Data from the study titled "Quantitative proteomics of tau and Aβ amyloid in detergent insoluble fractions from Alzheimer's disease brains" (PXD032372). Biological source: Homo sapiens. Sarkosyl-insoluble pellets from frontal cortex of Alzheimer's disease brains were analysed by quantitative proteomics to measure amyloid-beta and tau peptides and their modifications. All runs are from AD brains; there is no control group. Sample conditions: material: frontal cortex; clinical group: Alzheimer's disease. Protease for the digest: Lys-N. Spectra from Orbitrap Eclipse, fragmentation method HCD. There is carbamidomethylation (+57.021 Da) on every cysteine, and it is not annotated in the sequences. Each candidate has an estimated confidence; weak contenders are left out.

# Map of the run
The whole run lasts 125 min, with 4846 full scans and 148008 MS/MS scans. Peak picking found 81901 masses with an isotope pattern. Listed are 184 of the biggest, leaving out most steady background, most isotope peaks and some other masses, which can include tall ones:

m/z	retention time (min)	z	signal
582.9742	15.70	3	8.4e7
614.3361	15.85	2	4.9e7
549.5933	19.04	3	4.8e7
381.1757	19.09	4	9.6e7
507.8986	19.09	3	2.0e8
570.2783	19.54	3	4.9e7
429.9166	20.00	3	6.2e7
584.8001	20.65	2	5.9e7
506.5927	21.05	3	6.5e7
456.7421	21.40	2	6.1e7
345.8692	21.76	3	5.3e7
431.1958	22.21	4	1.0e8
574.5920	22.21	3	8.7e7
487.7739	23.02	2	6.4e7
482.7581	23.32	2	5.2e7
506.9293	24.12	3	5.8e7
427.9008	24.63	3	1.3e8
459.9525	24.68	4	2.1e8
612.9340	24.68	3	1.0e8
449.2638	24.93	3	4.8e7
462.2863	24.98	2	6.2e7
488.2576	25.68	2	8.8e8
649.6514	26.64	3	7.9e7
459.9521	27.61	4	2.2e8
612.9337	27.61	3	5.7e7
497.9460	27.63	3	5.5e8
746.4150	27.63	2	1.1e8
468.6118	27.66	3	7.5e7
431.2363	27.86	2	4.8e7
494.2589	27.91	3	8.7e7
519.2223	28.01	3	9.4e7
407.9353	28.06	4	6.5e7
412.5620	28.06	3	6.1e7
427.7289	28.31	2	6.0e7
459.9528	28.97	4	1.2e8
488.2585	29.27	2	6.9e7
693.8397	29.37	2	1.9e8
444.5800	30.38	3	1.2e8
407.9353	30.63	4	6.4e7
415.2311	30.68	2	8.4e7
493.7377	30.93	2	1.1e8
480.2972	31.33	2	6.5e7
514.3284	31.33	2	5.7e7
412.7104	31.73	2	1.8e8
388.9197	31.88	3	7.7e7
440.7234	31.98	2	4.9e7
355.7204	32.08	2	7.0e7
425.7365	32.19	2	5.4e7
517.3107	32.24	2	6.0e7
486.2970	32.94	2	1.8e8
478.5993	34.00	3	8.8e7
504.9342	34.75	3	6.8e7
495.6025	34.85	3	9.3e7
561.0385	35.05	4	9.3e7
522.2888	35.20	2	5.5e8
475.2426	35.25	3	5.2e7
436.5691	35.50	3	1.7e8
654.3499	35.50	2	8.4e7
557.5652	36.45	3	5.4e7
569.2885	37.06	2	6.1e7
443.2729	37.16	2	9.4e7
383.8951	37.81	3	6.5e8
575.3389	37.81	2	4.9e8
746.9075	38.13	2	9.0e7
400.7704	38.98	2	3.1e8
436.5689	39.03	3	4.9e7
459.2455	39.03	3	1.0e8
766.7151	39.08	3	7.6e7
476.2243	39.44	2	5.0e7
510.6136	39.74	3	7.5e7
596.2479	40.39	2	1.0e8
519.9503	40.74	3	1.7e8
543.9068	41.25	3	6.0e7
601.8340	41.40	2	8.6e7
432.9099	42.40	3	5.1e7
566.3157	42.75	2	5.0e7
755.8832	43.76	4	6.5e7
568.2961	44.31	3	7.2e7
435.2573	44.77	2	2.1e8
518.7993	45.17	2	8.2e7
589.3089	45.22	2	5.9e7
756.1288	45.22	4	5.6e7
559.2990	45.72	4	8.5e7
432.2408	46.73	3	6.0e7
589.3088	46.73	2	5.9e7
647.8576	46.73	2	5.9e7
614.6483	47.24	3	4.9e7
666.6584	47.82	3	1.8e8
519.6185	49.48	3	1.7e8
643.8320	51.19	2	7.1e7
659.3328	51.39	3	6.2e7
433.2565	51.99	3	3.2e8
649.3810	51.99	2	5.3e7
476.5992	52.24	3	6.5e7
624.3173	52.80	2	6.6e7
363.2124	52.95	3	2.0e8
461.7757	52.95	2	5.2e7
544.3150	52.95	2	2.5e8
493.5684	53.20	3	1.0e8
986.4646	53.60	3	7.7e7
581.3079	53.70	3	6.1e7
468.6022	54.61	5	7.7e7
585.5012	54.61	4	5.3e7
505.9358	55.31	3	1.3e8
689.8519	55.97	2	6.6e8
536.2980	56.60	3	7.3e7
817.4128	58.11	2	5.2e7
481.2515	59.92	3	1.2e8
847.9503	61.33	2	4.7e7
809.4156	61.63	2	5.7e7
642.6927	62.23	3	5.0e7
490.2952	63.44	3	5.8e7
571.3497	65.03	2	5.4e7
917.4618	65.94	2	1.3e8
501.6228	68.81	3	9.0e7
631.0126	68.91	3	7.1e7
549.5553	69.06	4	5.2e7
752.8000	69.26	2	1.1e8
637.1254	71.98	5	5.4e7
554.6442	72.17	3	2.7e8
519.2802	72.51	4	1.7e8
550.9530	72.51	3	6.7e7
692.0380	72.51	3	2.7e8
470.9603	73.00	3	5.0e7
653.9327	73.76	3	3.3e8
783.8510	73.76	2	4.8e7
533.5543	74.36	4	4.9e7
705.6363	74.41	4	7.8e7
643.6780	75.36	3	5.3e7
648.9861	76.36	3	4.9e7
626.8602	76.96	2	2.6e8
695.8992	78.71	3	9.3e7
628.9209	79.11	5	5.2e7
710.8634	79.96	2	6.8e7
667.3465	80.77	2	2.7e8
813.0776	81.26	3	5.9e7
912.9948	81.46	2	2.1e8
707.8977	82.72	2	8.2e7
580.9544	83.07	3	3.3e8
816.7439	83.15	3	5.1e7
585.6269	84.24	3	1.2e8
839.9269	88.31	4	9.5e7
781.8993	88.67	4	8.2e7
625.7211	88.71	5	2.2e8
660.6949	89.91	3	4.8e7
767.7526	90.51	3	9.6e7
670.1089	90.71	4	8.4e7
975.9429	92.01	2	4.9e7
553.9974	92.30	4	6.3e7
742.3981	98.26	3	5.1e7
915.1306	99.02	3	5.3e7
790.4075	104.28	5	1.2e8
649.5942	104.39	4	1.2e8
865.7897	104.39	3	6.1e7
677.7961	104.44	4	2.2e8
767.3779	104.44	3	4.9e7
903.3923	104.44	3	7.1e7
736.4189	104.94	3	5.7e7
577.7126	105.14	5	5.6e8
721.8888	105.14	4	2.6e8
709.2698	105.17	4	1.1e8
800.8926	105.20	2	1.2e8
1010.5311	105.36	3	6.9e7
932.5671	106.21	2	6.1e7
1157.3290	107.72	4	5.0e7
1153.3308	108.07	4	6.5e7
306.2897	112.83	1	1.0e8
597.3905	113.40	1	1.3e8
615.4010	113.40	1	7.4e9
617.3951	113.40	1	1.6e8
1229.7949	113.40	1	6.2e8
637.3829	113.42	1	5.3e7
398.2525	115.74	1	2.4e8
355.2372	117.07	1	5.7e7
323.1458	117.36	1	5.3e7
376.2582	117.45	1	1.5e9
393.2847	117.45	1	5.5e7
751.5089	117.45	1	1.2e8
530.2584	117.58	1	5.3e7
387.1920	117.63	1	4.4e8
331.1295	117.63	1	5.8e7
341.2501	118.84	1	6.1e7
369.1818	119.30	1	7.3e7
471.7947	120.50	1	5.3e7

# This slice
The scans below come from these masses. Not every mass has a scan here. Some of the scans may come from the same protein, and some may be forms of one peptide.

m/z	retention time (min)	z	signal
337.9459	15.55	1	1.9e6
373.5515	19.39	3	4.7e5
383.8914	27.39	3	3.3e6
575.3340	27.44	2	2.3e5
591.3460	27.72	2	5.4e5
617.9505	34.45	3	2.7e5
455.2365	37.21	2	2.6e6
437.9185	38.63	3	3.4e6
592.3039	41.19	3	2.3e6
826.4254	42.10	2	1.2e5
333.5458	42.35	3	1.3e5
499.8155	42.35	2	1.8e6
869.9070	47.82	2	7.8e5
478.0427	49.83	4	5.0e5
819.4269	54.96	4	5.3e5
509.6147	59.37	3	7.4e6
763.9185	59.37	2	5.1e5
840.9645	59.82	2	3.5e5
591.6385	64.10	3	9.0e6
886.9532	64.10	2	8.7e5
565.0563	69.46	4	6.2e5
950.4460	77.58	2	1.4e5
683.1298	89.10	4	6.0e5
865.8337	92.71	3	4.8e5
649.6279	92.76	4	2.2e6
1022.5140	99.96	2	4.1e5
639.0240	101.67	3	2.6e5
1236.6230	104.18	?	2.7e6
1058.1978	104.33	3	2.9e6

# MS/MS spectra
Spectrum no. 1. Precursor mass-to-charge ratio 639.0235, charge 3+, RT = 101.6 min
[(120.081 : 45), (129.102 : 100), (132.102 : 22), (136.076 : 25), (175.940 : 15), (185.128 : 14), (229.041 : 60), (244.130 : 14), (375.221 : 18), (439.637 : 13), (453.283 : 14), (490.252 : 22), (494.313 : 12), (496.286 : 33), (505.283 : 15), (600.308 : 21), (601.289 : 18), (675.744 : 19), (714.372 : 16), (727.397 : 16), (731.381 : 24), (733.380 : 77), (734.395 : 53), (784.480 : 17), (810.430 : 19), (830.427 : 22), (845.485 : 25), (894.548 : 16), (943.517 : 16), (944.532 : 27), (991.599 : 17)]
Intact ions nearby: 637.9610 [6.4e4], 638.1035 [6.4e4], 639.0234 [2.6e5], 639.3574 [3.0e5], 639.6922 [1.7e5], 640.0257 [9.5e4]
Peptide call: KQTFIDPLQLLQDKDL [0.99]
From: Endophilin-A3 (SH3GL3, Q99963)
Fragment matches:
y1: 132.102
y3: 375.221
y4: 490.252
y6: 731.381
b4: 505.283
b6: 733.380
b7: 830.427
b8: 943.517
y5-H2O: 600.308
y5-NH3: 601.289
y6-NH3: 714.372
b2-H2O^2: 120.081
b4-H2O^2: 244.130

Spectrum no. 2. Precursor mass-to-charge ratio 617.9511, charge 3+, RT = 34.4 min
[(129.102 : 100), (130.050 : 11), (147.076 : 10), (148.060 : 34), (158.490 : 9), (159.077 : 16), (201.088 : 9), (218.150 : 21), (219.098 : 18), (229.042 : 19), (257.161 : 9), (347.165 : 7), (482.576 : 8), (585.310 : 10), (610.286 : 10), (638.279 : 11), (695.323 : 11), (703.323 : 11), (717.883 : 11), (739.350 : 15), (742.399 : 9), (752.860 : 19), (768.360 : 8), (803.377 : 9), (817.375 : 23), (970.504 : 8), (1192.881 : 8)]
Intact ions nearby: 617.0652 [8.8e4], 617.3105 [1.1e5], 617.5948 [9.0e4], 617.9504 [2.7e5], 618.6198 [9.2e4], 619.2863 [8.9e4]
Peptide call: KSEFFEKHGEEGVEAE [0.90]
From: Damage-control phosphatase ARMT1 (ARMT1, Q9H993)
Fragment matches:
y1: 148.060
y2: 219.098
b6: 768.360
b10^2: 610.286
b12^2: 703.323
b13^2: 752.860
b14^2: 817.375
y1-H2O: 130.050
y2-H2O: 201.088

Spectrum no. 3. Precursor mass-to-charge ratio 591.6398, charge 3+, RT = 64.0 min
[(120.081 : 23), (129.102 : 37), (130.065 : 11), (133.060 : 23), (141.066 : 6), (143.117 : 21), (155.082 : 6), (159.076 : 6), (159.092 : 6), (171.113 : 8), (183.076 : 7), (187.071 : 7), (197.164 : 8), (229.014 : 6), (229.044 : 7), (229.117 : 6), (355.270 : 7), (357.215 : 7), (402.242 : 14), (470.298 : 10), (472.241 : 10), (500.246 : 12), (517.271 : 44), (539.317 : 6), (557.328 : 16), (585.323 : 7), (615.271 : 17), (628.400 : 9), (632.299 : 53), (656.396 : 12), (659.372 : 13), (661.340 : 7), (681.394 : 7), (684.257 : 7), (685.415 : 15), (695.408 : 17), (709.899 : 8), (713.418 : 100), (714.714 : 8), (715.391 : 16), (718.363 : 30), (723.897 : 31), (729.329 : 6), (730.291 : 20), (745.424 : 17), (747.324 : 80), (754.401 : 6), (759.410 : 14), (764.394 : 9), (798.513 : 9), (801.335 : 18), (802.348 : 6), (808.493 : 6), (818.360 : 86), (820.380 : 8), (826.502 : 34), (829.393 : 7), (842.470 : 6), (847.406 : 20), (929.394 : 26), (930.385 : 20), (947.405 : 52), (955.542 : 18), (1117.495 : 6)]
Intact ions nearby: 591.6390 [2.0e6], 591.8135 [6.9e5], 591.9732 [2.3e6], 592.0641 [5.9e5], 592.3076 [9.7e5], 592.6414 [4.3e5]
Peptide call: KILDSVGIEADDDRLN [0.99]
From: Large ribosomal subunit protein P2 (RPLP2, P05387)
Fragment matches:
y1: 133.060
y3: 402.242
y4: 517.271
y5: 632.299
y6: 747.324
y7: 818.360
y8: 947.405
b3: 355.270
b4: 470.298
b5: 557.328
b6: 656.396
b7: 713.418
b7^2: 357.215
b8: 826.502
b9: 955.542
y2-NH3: 229.117
y4-NH3: 500.246
y5-NH3: 615.271
y7-NH3: 801.335
y8-H2O: 929.394
y8-NH3: 930.385
b5-H2O: 539.317
b7-H2O: 695.408
b8-H2O: 808.493
a6: 628.400
internal GI-CO: 143.117
internal AD-CO: 159.076
internal GI: 171.113
internal AD: 187.071

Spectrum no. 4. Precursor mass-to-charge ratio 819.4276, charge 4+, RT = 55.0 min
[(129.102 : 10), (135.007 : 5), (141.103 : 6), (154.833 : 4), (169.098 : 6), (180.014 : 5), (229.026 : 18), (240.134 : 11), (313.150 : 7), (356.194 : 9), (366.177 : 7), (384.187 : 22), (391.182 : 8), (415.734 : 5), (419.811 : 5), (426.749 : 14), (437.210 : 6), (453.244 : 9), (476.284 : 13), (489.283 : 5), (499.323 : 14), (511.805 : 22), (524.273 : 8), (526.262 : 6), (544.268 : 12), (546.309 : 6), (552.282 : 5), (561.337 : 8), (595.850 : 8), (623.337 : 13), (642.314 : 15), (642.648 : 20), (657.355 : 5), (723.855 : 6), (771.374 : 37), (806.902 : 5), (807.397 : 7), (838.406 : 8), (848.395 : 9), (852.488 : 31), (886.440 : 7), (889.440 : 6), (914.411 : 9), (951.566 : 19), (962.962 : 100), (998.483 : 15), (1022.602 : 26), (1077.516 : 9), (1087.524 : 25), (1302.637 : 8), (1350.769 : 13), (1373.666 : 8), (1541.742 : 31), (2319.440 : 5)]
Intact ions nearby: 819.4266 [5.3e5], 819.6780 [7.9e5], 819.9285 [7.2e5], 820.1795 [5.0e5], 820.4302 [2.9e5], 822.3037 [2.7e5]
Peptide call: KLASVPAGGAVAVSAAPGSAAPAAGSAPAAAEEKKDE [0.90]
From: Large ribosomal subunit protein P2 (RPLP2, P05387)
Fragment matches:
y3: 391.182
y7: 848.395
y10: 1087.524
y10^2: 544.268
y14: 1373.666
y16: 1541.742
y16^2: 771.374
y17^2: 806.902
y21^2: 962.962
y21^3: 642.314
y22^2: 998.483
y24^2: 1077.516
b5: 499.323
b10: 852.488
b10^2: 426.749
b11: 951.566
b11^2: 476.284
b12: 1022.602
b12^2: 511.805
b13^2: 561.337
b16: 1350.769
b14-H2O^2: 595.850
internal PA-CO: 141.103
internal PA: 169.098
internal AAP: 240.134
internal APGS: 313.150
internal PGSAA: 384.187
internal PAGGAV: 453.244
y21^3 13C: 642.648
y17^2 13C: 807.397

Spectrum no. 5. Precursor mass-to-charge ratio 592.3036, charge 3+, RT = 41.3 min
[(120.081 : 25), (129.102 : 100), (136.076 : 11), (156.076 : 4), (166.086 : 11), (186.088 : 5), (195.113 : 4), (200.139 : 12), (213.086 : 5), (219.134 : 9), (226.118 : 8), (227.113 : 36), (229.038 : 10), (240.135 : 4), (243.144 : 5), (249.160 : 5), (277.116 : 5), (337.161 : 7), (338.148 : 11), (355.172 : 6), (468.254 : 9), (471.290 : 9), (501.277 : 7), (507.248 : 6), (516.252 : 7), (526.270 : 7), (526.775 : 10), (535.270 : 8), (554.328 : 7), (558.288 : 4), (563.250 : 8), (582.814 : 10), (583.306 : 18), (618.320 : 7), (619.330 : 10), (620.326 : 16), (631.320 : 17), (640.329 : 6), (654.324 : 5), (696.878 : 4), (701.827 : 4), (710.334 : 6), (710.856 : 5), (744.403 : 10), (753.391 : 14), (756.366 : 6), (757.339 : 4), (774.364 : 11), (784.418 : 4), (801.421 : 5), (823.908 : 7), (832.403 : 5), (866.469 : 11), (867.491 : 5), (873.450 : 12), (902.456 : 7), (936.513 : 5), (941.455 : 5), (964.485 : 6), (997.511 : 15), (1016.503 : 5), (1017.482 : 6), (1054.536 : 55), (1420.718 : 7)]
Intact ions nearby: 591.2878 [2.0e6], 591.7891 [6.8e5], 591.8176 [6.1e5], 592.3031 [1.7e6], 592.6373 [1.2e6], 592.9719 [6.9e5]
Peptide call: KNLSDSEKELYIQHA [0.99]
From: Transcription factor A, mitochondrial (TFAM, Q00059)
Fragment matches:
y2: 227.113
y3: 355.172
y4: 468.254
y5: 631.320
y6: 744.403
y7: 873.450
y8^2: 501.277
y12^2: 710.334
y14^2: 823.908
b2: 243.144
b5: 558.288
b7: 774.364
b8: 902.456
b9^2: 516.252
b11^2: 654.324
b12: 1420.718
b12^2: 710.856
y3-H2O: 337.161
y3-NH3: 338.148
y12-NH3^2: 701.827
b2-NH3: 226.118
b7-NH3: 757.339
b9-H2O^2: 507.248
imm(Y): 136.076

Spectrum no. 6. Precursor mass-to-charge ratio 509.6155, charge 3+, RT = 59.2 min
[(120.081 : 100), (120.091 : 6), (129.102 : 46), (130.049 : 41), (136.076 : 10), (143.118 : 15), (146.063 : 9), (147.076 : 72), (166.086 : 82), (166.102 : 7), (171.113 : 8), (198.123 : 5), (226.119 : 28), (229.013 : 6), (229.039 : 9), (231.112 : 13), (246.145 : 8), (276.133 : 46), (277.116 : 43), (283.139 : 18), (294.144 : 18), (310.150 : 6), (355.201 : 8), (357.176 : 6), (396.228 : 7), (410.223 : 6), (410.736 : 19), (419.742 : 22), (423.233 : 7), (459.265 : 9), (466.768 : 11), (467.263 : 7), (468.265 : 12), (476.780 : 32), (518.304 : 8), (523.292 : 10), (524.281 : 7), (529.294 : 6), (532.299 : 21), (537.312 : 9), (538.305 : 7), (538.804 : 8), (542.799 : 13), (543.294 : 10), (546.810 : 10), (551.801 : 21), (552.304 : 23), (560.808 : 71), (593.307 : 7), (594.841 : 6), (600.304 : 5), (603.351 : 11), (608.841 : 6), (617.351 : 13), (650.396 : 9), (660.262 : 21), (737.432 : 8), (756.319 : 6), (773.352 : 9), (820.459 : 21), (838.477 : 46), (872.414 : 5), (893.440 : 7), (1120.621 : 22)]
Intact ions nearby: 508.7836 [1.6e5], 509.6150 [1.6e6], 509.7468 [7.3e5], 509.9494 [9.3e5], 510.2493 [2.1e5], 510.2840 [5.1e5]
Peptide call: KVATHLSTPQGLQF [0.99]
From: Tenascin-R (TNR, Q92752)
Fragment matches:
y1: 166.086
y2: 294.144
b5: 537.312
b6: 650.396
b7: 737.432
b8: 838.477
b8^2: 419.742
b9^2: 468.265
b10^2: 532.299
b11: 1120.621
b11^2: 560.808
b12^2: 617.351
y2-H2O: 276.133
y2-NH3: 277.116
b8-H2O: 820.459
b8-H2O^2: 410.736
b9-H2O^2: 459.265
b10-H2O^2: 523.292
b11-H2O^2: 551.801
b12-NH3^2: 608.841
internal VA-CO: 143.118
internal VA: 171.113
internal PQ-CO: 198.123
internal PQ: 226.119
internal PQG: 283.139
internal ATH: 310.150
internal ATHL: 423.233
internal PQGLQ: 524.281
imm(F): 120.081
b11-H2O^2 13C: 552.304

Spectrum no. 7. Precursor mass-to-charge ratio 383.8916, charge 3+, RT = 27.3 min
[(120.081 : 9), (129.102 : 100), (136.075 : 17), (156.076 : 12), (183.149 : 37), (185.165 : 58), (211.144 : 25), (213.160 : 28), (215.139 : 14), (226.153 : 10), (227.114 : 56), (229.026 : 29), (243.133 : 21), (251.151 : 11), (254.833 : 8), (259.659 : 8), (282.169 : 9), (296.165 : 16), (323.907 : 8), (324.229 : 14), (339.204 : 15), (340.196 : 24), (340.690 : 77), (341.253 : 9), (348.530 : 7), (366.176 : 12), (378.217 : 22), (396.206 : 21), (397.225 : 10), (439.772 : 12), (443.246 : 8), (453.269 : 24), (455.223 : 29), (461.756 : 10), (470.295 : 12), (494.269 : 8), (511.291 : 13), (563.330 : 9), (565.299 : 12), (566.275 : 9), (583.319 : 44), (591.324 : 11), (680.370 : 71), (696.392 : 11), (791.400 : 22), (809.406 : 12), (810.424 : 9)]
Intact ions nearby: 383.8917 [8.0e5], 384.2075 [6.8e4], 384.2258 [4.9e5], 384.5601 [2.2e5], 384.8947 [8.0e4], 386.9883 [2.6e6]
Peptide call: KVIEPKDIHA [0.99]
From: Methanethiol oxidase (SELENBP1, Q13228)
Fragment matches:
y2: 227.114
y3: 340.196
y4: 455.223
y5: 583.319
y6: 680.370
y6^2: 340.690
y7: 809.406
y8^2: 461.756
y9^2: 511.291
b3: 341.253
b4: 470.295
y5-H2O: 565.299
y7-H2O: 791.400
y7-H2O^2: 396.206
b2-NH3: 211.144
b3-NH3: 324.229
b4-NH3: 453.269
b7-NH3^2: 397.225
precursor-NH3^3: 378.217
internal VI-CO: 185.165
internal VI: 213.160
internal IE-CO: 215.139
internal PK: 226.153
internal IE: 243.133
internal IH: 251.151
internal DIH: 366.176
internal KDIH: 494.269
internal PKDIH: 591.324

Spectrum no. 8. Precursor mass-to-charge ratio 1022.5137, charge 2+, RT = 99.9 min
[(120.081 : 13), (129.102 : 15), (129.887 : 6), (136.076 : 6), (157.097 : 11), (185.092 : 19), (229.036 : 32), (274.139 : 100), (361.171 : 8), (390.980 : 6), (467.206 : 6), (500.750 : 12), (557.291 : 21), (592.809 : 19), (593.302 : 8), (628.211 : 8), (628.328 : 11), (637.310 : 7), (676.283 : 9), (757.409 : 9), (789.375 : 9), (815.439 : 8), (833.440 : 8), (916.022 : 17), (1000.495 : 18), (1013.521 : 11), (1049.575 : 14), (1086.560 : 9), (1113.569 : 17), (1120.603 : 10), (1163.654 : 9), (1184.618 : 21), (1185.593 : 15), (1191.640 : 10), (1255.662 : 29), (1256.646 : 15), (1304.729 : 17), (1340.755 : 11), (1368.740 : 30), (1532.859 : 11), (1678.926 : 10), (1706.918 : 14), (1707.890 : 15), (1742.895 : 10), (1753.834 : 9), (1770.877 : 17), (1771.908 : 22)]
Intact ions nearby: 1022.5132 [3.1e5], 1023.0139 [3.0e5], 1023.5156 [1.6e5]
Peptide call: M[+15.9949]RYVASYLLAALGGNSSPSA [0.90]
From: Large ribosomal subunit protein P2 (RPLP2, P05387)
Fragment matches:
y3: 274.139
y4: 361.171
y8: 676.283
y9: 789.375
b3: 467.206
b5: 637.310
b8: 1000.495
b9: 1113.569
b10: 1184.618
b10^2: 592.809
b11: 1255.662
b11^2: 628.328
b12: 1368.740
b17: 1770.877
b9-CH4SO: 1049.575
b12-CH4SO: 1304.729
b16-H2O^2: 833.440
b17-NH3: 1753.834
a17: 1742.895
precursor-H2O^2: 1013.521
internal SP-CO: 157.097
internal SP: 185.092
imm(Y): 136.076

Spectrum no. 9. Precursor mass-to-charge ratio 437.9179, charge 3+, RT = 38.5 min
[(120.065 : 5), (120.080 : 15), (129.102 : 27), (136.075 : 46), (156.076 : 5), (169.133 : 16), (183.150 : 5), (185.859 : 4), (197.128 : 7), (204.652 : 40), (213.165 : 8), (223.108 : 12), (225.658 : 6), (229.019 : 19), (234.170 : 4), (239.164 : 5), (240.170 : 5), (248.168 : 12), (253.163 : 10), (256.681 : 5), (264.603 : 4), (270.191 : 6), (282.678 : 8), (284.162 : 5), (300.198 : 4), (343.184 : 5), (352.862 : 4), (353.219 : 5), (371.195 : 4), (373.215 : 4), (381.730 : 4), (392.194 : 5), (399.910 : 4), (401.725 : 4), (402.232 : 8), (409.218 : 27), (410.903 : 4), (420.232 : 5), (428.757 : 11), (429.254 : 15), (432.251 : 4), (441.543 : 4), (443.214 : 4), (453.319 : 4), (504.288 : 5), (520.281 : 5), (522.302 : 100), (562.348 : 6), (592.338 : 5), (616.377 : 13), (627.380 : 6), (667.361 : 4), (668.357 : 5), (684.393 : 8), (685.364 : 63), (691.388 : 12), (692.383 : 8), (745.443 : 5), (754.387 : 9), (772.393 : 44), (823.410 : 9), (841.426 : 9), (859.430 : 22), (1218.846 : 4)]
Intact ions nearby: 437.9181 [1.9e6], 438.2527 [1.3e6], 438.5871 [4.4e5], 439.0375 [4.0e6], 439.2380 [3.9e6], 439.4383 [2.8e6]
Peptide call: KKPVSSYLRFS [0.99]
From: Transcription factor A, mitochondrial (TFAM, Q00059)
Fragment matches:
y3: 409.218
y4: 522.302
y5: 685.364
y5^2: 343.184
y6: 772.393
y7: 859.430
b2^2: 129.102
b4: 453.319
b6: 627.380
y3-NH3: 392.194
y4-H2O: 504.288
y5-H2O: 667.361
y6-H2O: 754.387
y7-H2O: 841.426
b2-NH3: 240.170
internal PV-CO: 169.133
internal PV: 197.128
internal LR: 270.191
internal PVS: 284.162
imm(F): 120.080
imm(Y): 136.075

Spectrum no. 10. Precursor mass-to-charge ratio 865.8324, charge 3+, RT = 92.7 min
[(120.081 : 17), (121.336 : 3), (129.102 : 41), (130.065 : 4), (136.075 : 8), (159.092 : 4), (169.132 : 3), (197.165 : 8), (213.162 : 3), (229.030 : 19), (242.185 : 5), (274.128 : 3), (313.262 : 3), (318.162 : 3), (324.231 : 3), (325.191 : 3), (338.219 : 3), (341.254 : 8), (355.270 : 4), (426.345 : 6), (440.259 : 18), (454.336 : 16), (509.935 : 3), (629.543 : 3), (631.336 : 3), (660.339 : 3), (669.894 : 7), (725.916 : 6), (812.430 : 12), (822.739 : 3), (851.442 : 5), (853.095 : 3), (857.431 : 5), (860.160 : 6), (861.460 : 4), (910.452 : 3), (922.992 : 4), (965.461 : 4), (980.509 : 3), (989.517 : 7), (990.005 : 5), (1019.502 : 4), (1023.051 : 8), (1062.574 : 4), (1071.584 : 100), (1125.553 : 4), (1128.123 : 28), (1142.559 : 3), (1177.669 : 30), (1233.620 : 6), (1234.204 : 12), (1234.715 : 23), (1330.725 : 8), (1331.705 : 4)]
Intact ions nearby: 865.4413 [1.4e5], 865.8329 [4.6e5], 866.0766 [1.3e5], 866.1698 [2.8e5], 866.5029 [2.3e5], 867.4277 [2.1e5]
Peptide call: KLVLPSLISSRIYVVDVGSEPRAP [0.90]
From: Methanethiol oxidase (SELENBP1, Q13228)
Fragment matches:
y4: 440.259
y8: 812.430
y17^2: 922.992
y19^2: 1023.051
y20^2: 1071.584
y21^2: 1128.123
y22^2: 1177.669
y23^2: 1234.204
b2: 242.185
b3: 341.254
b4: 454.336
y20-H2O^2: 1062.574
b3-NH3: 324.231
a3: 313.262
a4: 426.345
precursor-NH3^3: 860.160
imm(Y): 136.075
y23^2 13C: 1234.715

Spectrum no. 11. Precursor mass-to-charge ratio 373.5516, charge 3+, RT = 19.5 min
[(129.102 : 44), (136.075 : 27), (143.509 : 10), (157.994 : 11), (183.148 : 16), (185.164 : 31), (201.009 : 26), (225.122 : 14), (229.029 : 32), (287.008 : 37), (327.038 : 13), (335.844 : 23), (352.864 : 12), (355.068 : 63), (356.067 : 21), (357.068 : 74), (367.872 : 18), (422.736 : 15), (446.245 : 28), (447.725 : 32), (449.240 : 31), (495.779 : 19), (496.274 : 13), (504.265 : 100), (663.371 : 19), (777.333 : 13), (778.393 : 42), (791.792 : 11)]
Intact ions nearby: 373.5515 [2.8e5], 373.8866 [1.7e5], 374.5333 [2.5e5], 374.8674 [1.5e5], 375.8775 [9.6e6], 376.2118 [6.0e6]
Peptide call: KVIDTLHRH [0.99]
From: Damage-control phosphatase ARMT1 (ARMT1, Q9H993)
Fragment matches:
y3: 449.240
y3^2: 225.122
y5: 663.371
y6: 778.393
y7^2: 446.245
y8^2: 495.779
precursor-NH3^3: 367.872

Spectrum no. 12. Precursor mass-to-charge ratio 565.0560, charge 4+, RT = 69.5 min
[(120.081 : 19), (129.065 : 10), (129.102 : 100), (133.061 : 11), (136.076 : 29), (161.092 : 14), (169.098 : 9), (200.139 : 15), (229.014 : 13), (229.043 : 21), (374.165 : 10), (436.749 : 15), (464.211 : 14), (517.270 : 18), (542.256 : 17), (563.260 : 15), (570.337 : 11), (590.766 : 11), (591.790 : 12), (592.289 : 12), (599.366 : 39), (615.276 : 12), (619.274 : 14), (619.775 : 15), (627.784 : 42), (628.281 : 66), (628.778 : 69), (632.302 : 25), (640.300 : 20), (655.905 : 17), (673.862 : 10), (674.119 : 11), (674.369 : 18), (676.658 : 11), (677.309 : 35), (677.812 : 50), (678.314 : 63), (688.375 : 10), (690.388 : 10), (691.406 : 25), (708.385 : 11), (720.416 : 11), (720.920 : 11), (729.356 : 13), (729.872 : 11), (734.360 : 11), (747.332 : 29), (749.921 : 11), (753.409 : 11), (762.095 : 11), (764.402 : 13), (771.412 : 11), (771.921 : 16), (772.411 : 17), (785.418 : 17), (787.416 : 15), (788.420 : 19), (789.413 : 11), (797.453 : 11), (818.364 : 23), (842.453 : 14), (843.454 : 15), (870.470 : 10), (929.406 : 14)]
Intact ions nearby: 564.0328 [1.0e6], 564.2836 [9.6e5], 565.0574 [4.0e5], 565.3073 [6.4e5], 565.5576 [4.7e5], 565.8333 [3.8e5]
Compared with scan 3, this peptide measures about 484.30 Da heavier. Recurring here: scan 3's y1, y4, y5, y6 and y7. Moved by the same mass, divided by the ion's charge: scan 3's b7^2 to 599.366 (b11^2 here).
Peptide call: KDIKKILDSVGIEADDDRLN [0.90]
From: Large ribosomal subunit protein P2 (RPLP2, P05387)
Fragment matches:
y1: 133.061
y4: 517.270
y5: 632.302
y6: 747.332
y6^2: 374.165
y7: 818.364
b11^2: 599.366
b12^2: 655.905
b13^2: 720.416
y5-NH3: 615.276
y8-H2O: 929.406
b13^2 13C: 720.920

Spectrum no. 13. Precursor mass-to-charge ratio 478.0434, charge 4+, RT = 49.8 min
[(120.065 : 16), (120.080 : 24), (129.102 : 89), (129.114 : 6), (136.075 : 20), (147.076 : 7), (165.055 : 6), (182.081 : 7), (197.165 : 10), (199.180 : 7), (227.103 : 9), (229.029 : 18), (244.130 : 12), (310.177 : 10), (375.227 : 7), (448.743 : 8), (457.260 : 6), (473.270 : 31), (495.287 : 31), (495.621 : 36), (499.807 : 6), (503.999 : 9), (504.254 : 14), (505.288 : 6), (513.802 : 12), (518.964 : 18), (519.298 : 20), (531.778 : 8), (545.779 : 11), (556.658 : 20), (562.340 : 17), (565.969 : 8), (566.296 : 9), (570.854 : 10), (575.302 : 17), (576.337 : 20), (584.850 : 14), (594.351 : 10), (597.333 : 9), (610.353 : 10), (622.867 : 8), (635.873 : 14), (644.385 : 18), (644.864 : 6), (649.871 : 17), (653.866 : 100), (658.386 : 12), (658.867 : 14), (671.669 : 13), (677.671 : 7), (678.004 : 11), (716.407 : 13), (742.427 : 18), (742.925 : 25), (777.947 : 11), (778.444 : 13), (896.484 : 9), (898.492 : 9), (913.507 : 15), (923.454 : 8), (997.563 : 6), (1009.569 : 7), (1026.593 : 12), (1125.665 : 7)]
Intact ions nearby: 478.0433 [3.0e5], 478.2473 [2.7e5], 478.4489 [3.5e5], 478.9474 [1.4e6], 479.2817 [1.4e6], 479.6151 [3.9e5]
Peptide call: KIIAPANLERPVRYIR [0.85] / none of these [0.15]
From: Abl interactor 2 (ABI2, Q9NYB9)
Fragment matches:
y10^2: 658.386
y12^2: 742.427
y12^3: 495.287
y13^2: 777.947
y13^3: 518.964
y14^3: 556.658
y15^3: 594.351
y10-NH3^2: 649.871
imm(R): 129.114
imm(Y): 136.075
y12^3 13C: 495.621
y13^3 13C: 519.298
y12^2 13C: 742.925
y13^2 13C: 778.444

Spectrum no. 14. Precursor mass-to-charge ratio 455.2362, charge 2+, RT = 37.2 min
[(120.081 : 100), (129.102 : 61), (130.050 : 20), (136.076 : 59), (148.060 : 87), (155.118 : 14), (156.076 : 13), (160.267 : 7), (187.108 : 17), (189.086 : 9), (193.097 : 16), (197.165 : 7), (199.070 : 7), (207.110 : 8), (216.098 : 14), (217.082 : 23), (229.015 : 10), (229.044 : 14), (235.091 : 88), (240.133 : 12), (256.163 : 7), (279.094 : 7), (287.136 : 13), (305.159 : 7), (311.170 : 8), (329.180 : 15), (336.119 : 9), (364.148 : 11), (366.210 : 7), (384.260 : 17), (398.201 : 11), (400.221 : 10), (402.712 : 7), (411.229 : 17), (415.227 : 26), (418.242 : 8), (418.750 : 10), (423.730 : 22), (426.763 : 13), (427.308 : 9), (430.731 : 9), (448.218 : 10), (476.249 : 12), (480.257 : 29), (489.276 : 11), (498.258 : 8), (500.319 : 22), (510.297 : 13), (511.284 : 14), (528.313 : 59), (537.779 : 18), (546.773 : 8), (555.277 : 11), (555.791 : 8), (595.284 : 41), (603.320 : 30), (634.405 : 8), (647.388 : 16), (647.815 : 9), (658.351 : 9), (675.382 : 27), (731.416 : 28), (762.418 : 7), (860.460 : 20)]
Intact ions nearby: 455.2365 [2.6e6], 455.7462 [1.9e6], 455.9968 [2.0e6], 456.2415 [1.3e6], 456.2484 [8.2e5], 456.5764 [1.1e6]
Peptide call: KASQLFSE [0.85] / none of these [0.15]
From: Endophilin-A3 (SH3GL3, Q99963)
Fragment matches:
y1: 148.060
y2: 235.091
b4: 415.227
b5: 528.313
b6: 675.382
b7: 762.418
y1-H2O: 130.050
y2-H2O: 217.082
y3-H2O: 364.148
b4-NH3: 398.201
b5-H2O: 510.297
b5-NH3: 511.284
b6-NH3: 658.351
a5: 500.319
a6: 647.388
internal ASQ: 287.136
internal SQL-H2O: 311.170
internal SQL: 329.180
internal ASQL: 400.221
internal SQLF: 476.249
imm(F): 120.081
Likely also present: KALAAAGYDVEKNNSRI, charge 4, m/z 455.75; its peaks: b4 384.260, y4 489.276, y5 603.320, y6 731.416, y7 860.460

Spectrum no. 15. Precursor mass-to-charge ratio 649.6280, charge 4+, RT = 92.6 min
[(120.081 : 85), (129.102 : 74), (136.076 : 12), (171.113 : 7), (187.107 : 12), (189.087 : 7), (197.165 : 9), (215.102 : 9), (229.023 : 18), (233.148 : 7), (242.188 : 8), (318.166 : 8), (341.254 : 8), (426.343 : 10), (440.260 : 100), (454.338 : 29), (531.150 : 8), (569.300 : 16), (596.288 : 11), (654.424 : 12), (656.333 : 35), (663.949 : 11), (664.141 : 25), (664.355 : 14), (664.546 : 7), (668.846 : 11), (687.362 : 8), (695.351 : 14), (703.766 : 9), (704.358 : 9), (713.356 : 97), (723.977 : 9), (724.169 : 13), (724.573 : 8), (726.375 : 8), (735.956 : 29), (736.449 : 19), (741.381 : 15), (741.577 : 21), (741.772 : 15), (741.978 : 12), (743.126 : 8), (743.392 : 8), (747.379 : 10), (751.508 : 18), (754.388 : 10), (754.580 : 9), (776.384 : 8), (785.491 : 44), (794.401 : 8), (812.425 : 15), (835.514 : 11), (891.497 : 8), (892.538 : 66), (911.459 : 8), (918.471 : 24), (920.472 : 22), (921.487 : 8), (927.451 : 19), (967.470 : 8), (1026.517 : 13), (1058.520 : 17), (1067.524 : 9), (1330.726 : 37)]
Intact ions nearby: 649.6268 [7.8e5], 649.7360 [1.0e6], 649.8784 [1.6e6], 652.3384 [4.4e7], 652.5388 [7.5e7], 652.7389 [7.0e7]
Same neutral mass as scan 10, at another charge and at about the same time. Shared peaks include scan 10's b2, b3, b4, y4 and y8.
Peptide call: KLVLPSLISSRIYVVDVGSEPRAP [0.99]
From: Methanethiol oxidase (SELENBP1, Q13228)
Fragment matches:
y2: 187.107
y4: 440.260
y5: 569.300
y6: 656.333
y7: 713.356
y8: 812.425
y9: 927.451
y10: 1026.517
b2: 242.188
b3: 341.254
b4: 454.338
b7: 751.508
b12^2: 654.424
b13^2: 735.956
b14^2: 785.491
b16^2: 892.538
y7-H2O: 695.351
a4: 426.343
internal VD: 215.102
imm(Y): 136.076

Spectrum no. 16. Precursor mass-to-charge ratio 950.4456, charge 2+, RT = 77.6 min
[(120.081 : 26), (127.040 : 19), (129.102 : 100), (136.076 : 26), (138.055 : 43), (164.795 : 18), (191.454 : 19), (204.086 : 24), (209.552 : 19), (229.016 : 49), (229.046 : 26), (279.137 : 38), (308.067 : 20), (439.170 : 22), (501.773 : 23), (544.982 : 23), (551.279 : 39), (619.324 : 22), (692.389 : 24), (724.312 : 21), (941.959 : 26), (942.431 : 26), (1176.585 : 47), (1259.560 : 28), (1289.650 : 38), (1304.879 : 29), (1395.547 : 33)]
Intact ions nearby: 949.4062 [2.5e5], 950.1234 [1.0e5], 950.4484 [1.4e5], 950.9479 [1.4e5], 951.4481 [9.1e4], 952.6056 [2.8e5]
Peptide call: KTTGYPQTEGLLGDCM[+15.9949]L [0.90]
From: Endophilin-A3 (SH3GL3, Q99963)
Fragment matches:
y2: 279.137
y3: 439.170
y6: 724.312
b5: 551.279
b11: 1176.585
b12: 1289.650
imm(Y): 136.076

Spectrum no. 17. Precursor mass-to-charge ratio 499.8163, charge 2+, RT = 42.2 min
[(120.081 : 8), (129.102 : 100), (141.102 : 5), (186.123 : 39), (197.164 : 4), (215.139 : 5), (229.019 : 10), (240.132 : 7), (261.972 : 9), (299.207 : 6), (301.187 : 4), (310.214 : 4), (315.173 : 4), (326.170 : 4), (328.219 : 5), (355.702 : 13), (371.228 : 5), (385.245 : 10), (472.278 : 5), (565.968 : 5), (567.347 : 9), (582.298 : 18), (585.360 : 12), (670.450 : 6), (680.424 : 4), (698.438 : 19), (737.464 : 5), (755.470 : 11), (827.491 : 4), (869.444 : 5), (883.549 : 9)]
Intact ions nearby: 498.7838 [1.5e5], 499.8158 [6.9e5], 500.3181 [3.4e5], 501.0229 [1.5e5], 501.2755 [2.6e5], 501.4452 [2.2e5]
Peptide call: KELTLLGKP [0.99]
From: Transcription factor A, mitochondrial (TFAM, Q00059)
Fragment matches:
y3: 301.187
b3: 371.228
b4: 472.278
b5: 585.360
b6: 698.438
b7: 755.470
b8: 883.549
b2-H2O: 240.132
b5-H2O: 567.347
b6-H2O: 680.424
b7-H2O: 737.464
a6: 670.450
internal LGK: 299.207
internal TLLG: 385.245

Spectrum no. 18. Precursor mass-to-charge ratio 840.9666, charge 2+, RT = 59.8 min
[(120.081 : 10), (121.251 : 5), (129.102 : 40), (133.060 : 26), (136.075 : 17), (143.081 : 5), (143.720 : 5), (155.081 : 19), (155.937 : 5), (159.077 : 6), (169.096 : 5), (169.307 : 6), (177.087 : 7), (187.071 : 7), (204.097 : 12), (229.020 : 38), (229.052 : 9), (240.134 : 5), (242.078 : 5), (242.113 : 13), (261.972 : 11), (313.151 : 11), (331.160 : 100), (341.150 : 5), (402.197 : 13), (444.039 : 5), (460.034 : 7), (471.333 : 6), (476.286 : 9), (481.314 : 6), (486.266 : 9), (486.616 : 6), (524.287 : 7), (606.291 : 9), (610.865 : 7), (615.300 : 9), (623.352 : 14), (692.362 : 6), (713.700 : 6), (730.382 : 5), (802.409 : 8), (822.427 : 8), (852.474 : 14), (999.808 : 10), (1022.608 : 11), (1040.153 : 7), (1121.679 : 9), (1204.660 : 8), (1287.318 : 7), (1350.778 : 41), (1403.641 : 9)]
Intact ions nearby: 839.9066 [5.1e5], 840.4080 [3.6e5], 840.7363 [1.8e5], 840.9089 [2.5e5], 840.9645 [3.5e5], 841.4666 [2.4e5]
Relative to scan 4, this peptide measures about 1593.76 Da lighter. Recurring here: scan 4's b11^2, b12 and b16.
Peptide call: KLASVPAGGAVAVSAAPGSA [0.90]
From: Large ribosomal subunit protein P2 (RPLP2, P05387)
Fragment matches:
y2: 177.087
y4: 331.160
y5: 402.197
y9: 730.382
b11^2: 476.286
b12: 1022.608
b13: 1121.679
b16: 1350.778
y2-H2O: 159.077
y4-H2O: 313.151
b5-H2O: 481.314
internal AAP: 240.134
internal PGS: 242.113

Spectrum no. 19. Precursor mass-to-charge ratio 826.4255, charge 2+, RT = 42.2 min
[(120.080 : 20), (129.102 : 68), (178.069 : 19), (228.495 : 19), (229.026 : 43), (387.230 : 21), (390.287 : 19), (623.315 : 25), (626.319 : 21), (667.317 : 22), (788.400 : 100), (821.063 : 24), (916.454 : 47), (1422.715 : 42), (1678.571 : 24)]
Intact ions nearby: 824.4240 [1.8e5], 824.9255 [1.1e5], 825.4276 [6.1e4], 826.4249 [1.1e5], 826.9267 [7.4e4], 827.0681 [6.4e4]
Peptide call: KTTEYLQPNPAYRA [0.90]
From: Endophilin-A3 (SH3GL3, Q99963)
Fragment matches:
y7: 788.400
y8: 916.454
y12: 1422.715
b5: 623.315

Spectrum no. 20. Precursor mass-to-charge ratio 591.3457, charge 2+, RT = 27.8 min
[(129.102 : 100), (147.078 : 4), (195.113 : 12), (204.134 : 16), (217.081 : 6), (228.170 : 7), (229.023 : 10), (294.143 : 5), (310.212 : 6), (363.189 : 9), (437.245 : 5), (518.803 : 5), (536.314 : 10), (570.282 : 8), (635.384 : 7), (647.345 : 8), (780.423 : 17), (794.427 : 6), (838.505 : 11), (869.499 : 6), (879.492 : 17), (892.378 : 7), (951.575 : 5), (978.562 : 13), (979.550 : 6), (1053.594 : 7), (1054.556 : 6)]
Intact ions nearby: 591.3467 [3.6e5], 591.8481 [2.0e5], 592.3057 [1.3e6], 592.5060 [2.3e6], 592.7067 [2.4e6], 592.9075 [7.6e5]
Peptide call: KSQPEPLVVKG [0.99]
From: Methanethiol oxidase (SELENBP1, Q13228)
Fragment matches:
y2: 204.134
y8: 838.505
y10: 1053.594
b5: 570.282
b7: 780.423
b8: 879.492
b9: 978.562
internal PLV: 310.212

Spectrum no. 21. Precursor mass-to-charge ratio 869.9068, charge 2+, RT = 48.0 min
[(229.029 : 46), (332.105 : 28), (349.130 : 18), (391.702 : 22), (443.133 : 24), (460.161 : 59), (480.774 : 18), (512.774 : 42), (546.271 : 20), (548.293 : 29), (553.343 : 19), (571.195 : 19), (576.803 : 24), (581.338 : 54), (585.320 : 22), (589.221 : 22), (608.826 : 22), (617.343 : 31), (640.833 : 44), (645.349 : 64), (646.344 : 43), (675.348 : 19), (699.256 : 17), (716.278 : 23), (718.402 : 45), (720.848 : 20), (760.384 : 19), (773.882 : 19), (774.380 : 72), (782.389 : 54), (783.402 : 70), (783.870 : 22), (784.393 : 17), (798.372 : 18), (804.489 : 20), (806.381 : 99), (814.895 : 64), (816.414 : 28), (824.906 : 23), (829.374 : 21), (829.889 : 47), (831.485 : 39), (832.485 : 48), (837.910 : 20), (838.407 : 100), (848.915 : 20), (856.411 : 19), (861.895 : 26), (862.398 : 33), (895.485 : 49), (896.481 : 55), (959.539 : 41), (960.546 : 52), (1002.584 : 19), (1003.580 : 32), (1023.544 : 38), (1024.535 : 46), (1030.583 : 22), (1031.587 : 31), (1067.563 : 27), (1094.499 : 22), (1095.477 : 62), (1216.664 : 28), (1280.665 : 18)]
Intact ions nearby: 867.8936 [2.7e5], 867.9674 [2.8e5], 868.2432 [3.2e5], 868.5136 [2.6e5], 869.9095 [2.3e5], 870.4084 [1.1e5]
Peptide call: none found

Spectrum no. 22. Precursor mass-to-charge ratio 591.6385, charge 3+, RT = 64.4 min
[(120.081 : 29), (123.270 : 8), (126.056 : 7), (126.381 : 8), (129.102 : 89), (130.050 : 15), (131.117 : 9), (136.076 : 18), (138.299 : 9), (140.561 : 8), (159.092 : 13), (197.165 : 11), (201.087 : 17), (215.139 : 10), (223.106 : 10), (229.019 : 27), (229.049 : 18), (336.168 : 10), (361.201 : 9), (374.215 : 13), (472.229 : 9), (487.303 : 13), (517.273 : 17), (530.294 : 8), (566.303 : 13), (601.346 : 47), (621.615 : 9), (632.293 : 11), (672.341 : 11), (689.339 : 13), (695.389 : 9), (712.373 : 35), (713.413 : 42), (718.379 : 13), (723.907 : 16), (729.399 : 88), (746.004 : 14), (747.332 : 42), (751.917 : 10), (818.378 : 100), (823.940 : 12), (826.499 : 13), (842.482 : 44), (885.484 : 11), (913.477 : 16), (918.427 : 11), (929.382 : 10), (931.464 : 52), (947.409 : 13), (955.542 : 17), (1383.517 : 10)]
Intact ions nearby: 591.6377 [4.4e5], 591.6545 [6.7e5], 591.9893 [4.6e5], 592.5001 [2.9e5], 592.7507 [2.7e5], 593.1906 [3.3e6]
The same precursor as scan 3 and at about the same time. Recurring here: that scan's b7, b8, b9, y4, y5, y6, y7 and y8.
Peptide call: KILDSVGIEADDDRLN [0.90]
From: Large ribosomal subunit protein P2 (RPLP2, P05387)
Fragment matches:
y4: 517.273
y5: 632.293
y6: 747.332
y7: 818.378
y8: 947.409
b7: 713.413
b8: 826.499
b9: 955.542
y8-H2O: 929.382

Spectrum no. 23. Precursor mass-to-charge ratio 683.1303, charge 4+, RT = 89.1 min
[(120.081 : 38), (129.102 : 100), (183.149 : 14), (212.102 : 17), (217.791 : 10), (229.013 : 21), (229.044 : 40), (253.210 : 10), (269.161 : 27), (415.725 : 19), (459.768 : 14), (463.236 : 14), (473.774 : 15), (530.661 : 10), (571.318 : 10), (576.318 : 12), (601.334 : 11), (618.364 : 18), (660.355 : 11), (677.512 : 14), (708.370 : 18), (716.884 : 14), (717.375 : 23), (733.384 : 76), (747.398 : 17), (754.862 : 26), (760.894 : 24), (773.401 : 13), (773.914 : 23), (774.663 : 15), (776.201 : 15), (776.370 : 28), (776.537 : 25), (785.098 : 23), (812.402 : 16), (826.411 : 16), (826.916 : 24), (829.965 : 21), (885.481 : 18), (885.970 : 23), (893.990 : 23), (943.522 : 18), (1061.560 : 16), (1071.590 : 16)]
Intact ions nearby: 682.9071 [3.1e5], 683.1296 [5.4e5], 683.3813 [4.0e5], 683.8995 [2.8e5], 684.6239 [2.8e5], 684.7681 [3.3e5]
Peptide call: KQTFIDPLQLLQDKDLKEIGHHL [0.99]
From: Endophilin-A3 (SH3GL3, Q99963)
Fragment matches:
y2: 269.161
y4: 463.236
y5: 576.318
y8^2: 473.774
y9: 1061.560
y12^2: 716.884
y14^2: 829.965
y15^2: 893.990
b5: 618.364
b6: 733.384
b7^2: 415.725
b8: 943.522
b9: 1071.590
y12-NH3^2: 708.370
y15-NH3^2: 885.481
b2-H2O^2: 120.081
b5-NH3: 601.334

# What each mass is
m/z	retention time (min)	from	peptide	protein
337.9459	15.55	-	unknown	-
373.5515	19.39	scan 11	KVIDTLHRH	ARMT1
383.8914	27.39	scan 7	KVIEPKDIHA	SELENBP1
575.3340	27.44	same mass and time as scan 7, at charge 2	KVIEPKDIHA	SELENBP1
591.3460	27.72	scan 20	KSQPEPLVVKG	SELENBP1
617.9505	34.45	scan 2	KSEFFEKHGEEGVEAE	ARMT1
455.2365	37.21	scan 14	KASQLFSE	SH3GL3
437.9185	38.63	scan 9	KKPVSSYLRFS	TFAM
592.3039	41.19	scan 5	KNLSDSEKELYIQHA	TFAM
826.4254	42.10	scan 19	KTTEYLQPNPAYRA	SH3GL3
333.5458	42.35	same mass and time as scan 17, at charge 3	KELTLLGKP	TFAM
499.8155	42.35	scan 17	KELTLLGKP	TFAM
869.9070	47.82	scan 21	unknown	-
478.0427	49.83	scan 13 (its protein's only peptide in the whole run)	KIIAPANLERPVRYIR	ABI2 (rests on one peptide)
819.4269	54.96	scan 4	KLASVPAGGAVAVSAAPGSAAPAAGSAPAAAEEKKDE	RPLP2
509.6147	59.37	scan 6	KVATHLSTPQGLQF	TNR
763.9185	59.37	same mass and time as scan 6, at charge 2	KVATHLSTPQGLQF	TNR
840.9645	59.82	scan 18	KLASVPAGGAVAVSAAPGSA	RPLP2
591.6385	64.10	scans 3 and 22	KILDSVGIEADDDRLN	RPLP2
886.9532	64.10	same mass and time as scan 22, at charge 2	KILDSVGIEADDDRLN	RPLP2
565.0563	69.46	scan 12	KDIKKILDSVGIEADDDRLN	RPLP2
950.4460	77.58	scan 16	KTTGYPQTEGLLGDCM[+15.9949]L	SH3GL3
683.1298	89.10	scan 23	KQTFIDPLQLLQDKDLKEIGHHL	SH3GL3
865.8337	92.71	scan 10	KLVLPSLISSRIYVVDVGSEPRAP	SELENBP1
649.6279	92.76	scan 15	KLVLPSLISSRIYVVDVGSEPRAP	SELENBP1
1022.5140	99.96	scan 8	M[+15.9949]RYVASYLLAALGGNSSPSA	RPLP2
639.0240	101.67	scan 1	KQTFIDPLQLLQDKDL	SH3GL3
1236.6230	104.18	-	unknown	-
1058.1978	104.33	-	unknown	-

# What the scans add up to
- Scans 1, 14, 16, 19 and 23: 5 peptides of Endophilin-A3 (SH3GL3, Q99963). These scans cover residues 12-19, 53-66, 82-98 and 136-158 of its 347 residues.
- Scans 2 and 11: 2 peptides of Damage-control phosphatase ARMT1 (ARMT1, Q9H993). These scans cover residues 31-55 of its 441 residues.
- Scans 3, 4, 8, 12, 18 and 22: 5 peptides of Large ribosomal subunit protein P2 (RPLP2, P05387). These scans cover residues 1-40 and 61-97 of its 115 residues.
- Scans 5, 9 and 17: 3 peptides of Transcription factor A, mitochondrial (TFAM, Q00059). These scans cover residues 51-61, 147-155 and 190-204 of its 246 residues.
- Scans 7, 10, 15 and 20: 3 peptides of Methanethiol oxidase (SELENBP1, Q13228). These scans cover residues 93-116, 120-129 and 370-380 of its 472 residues.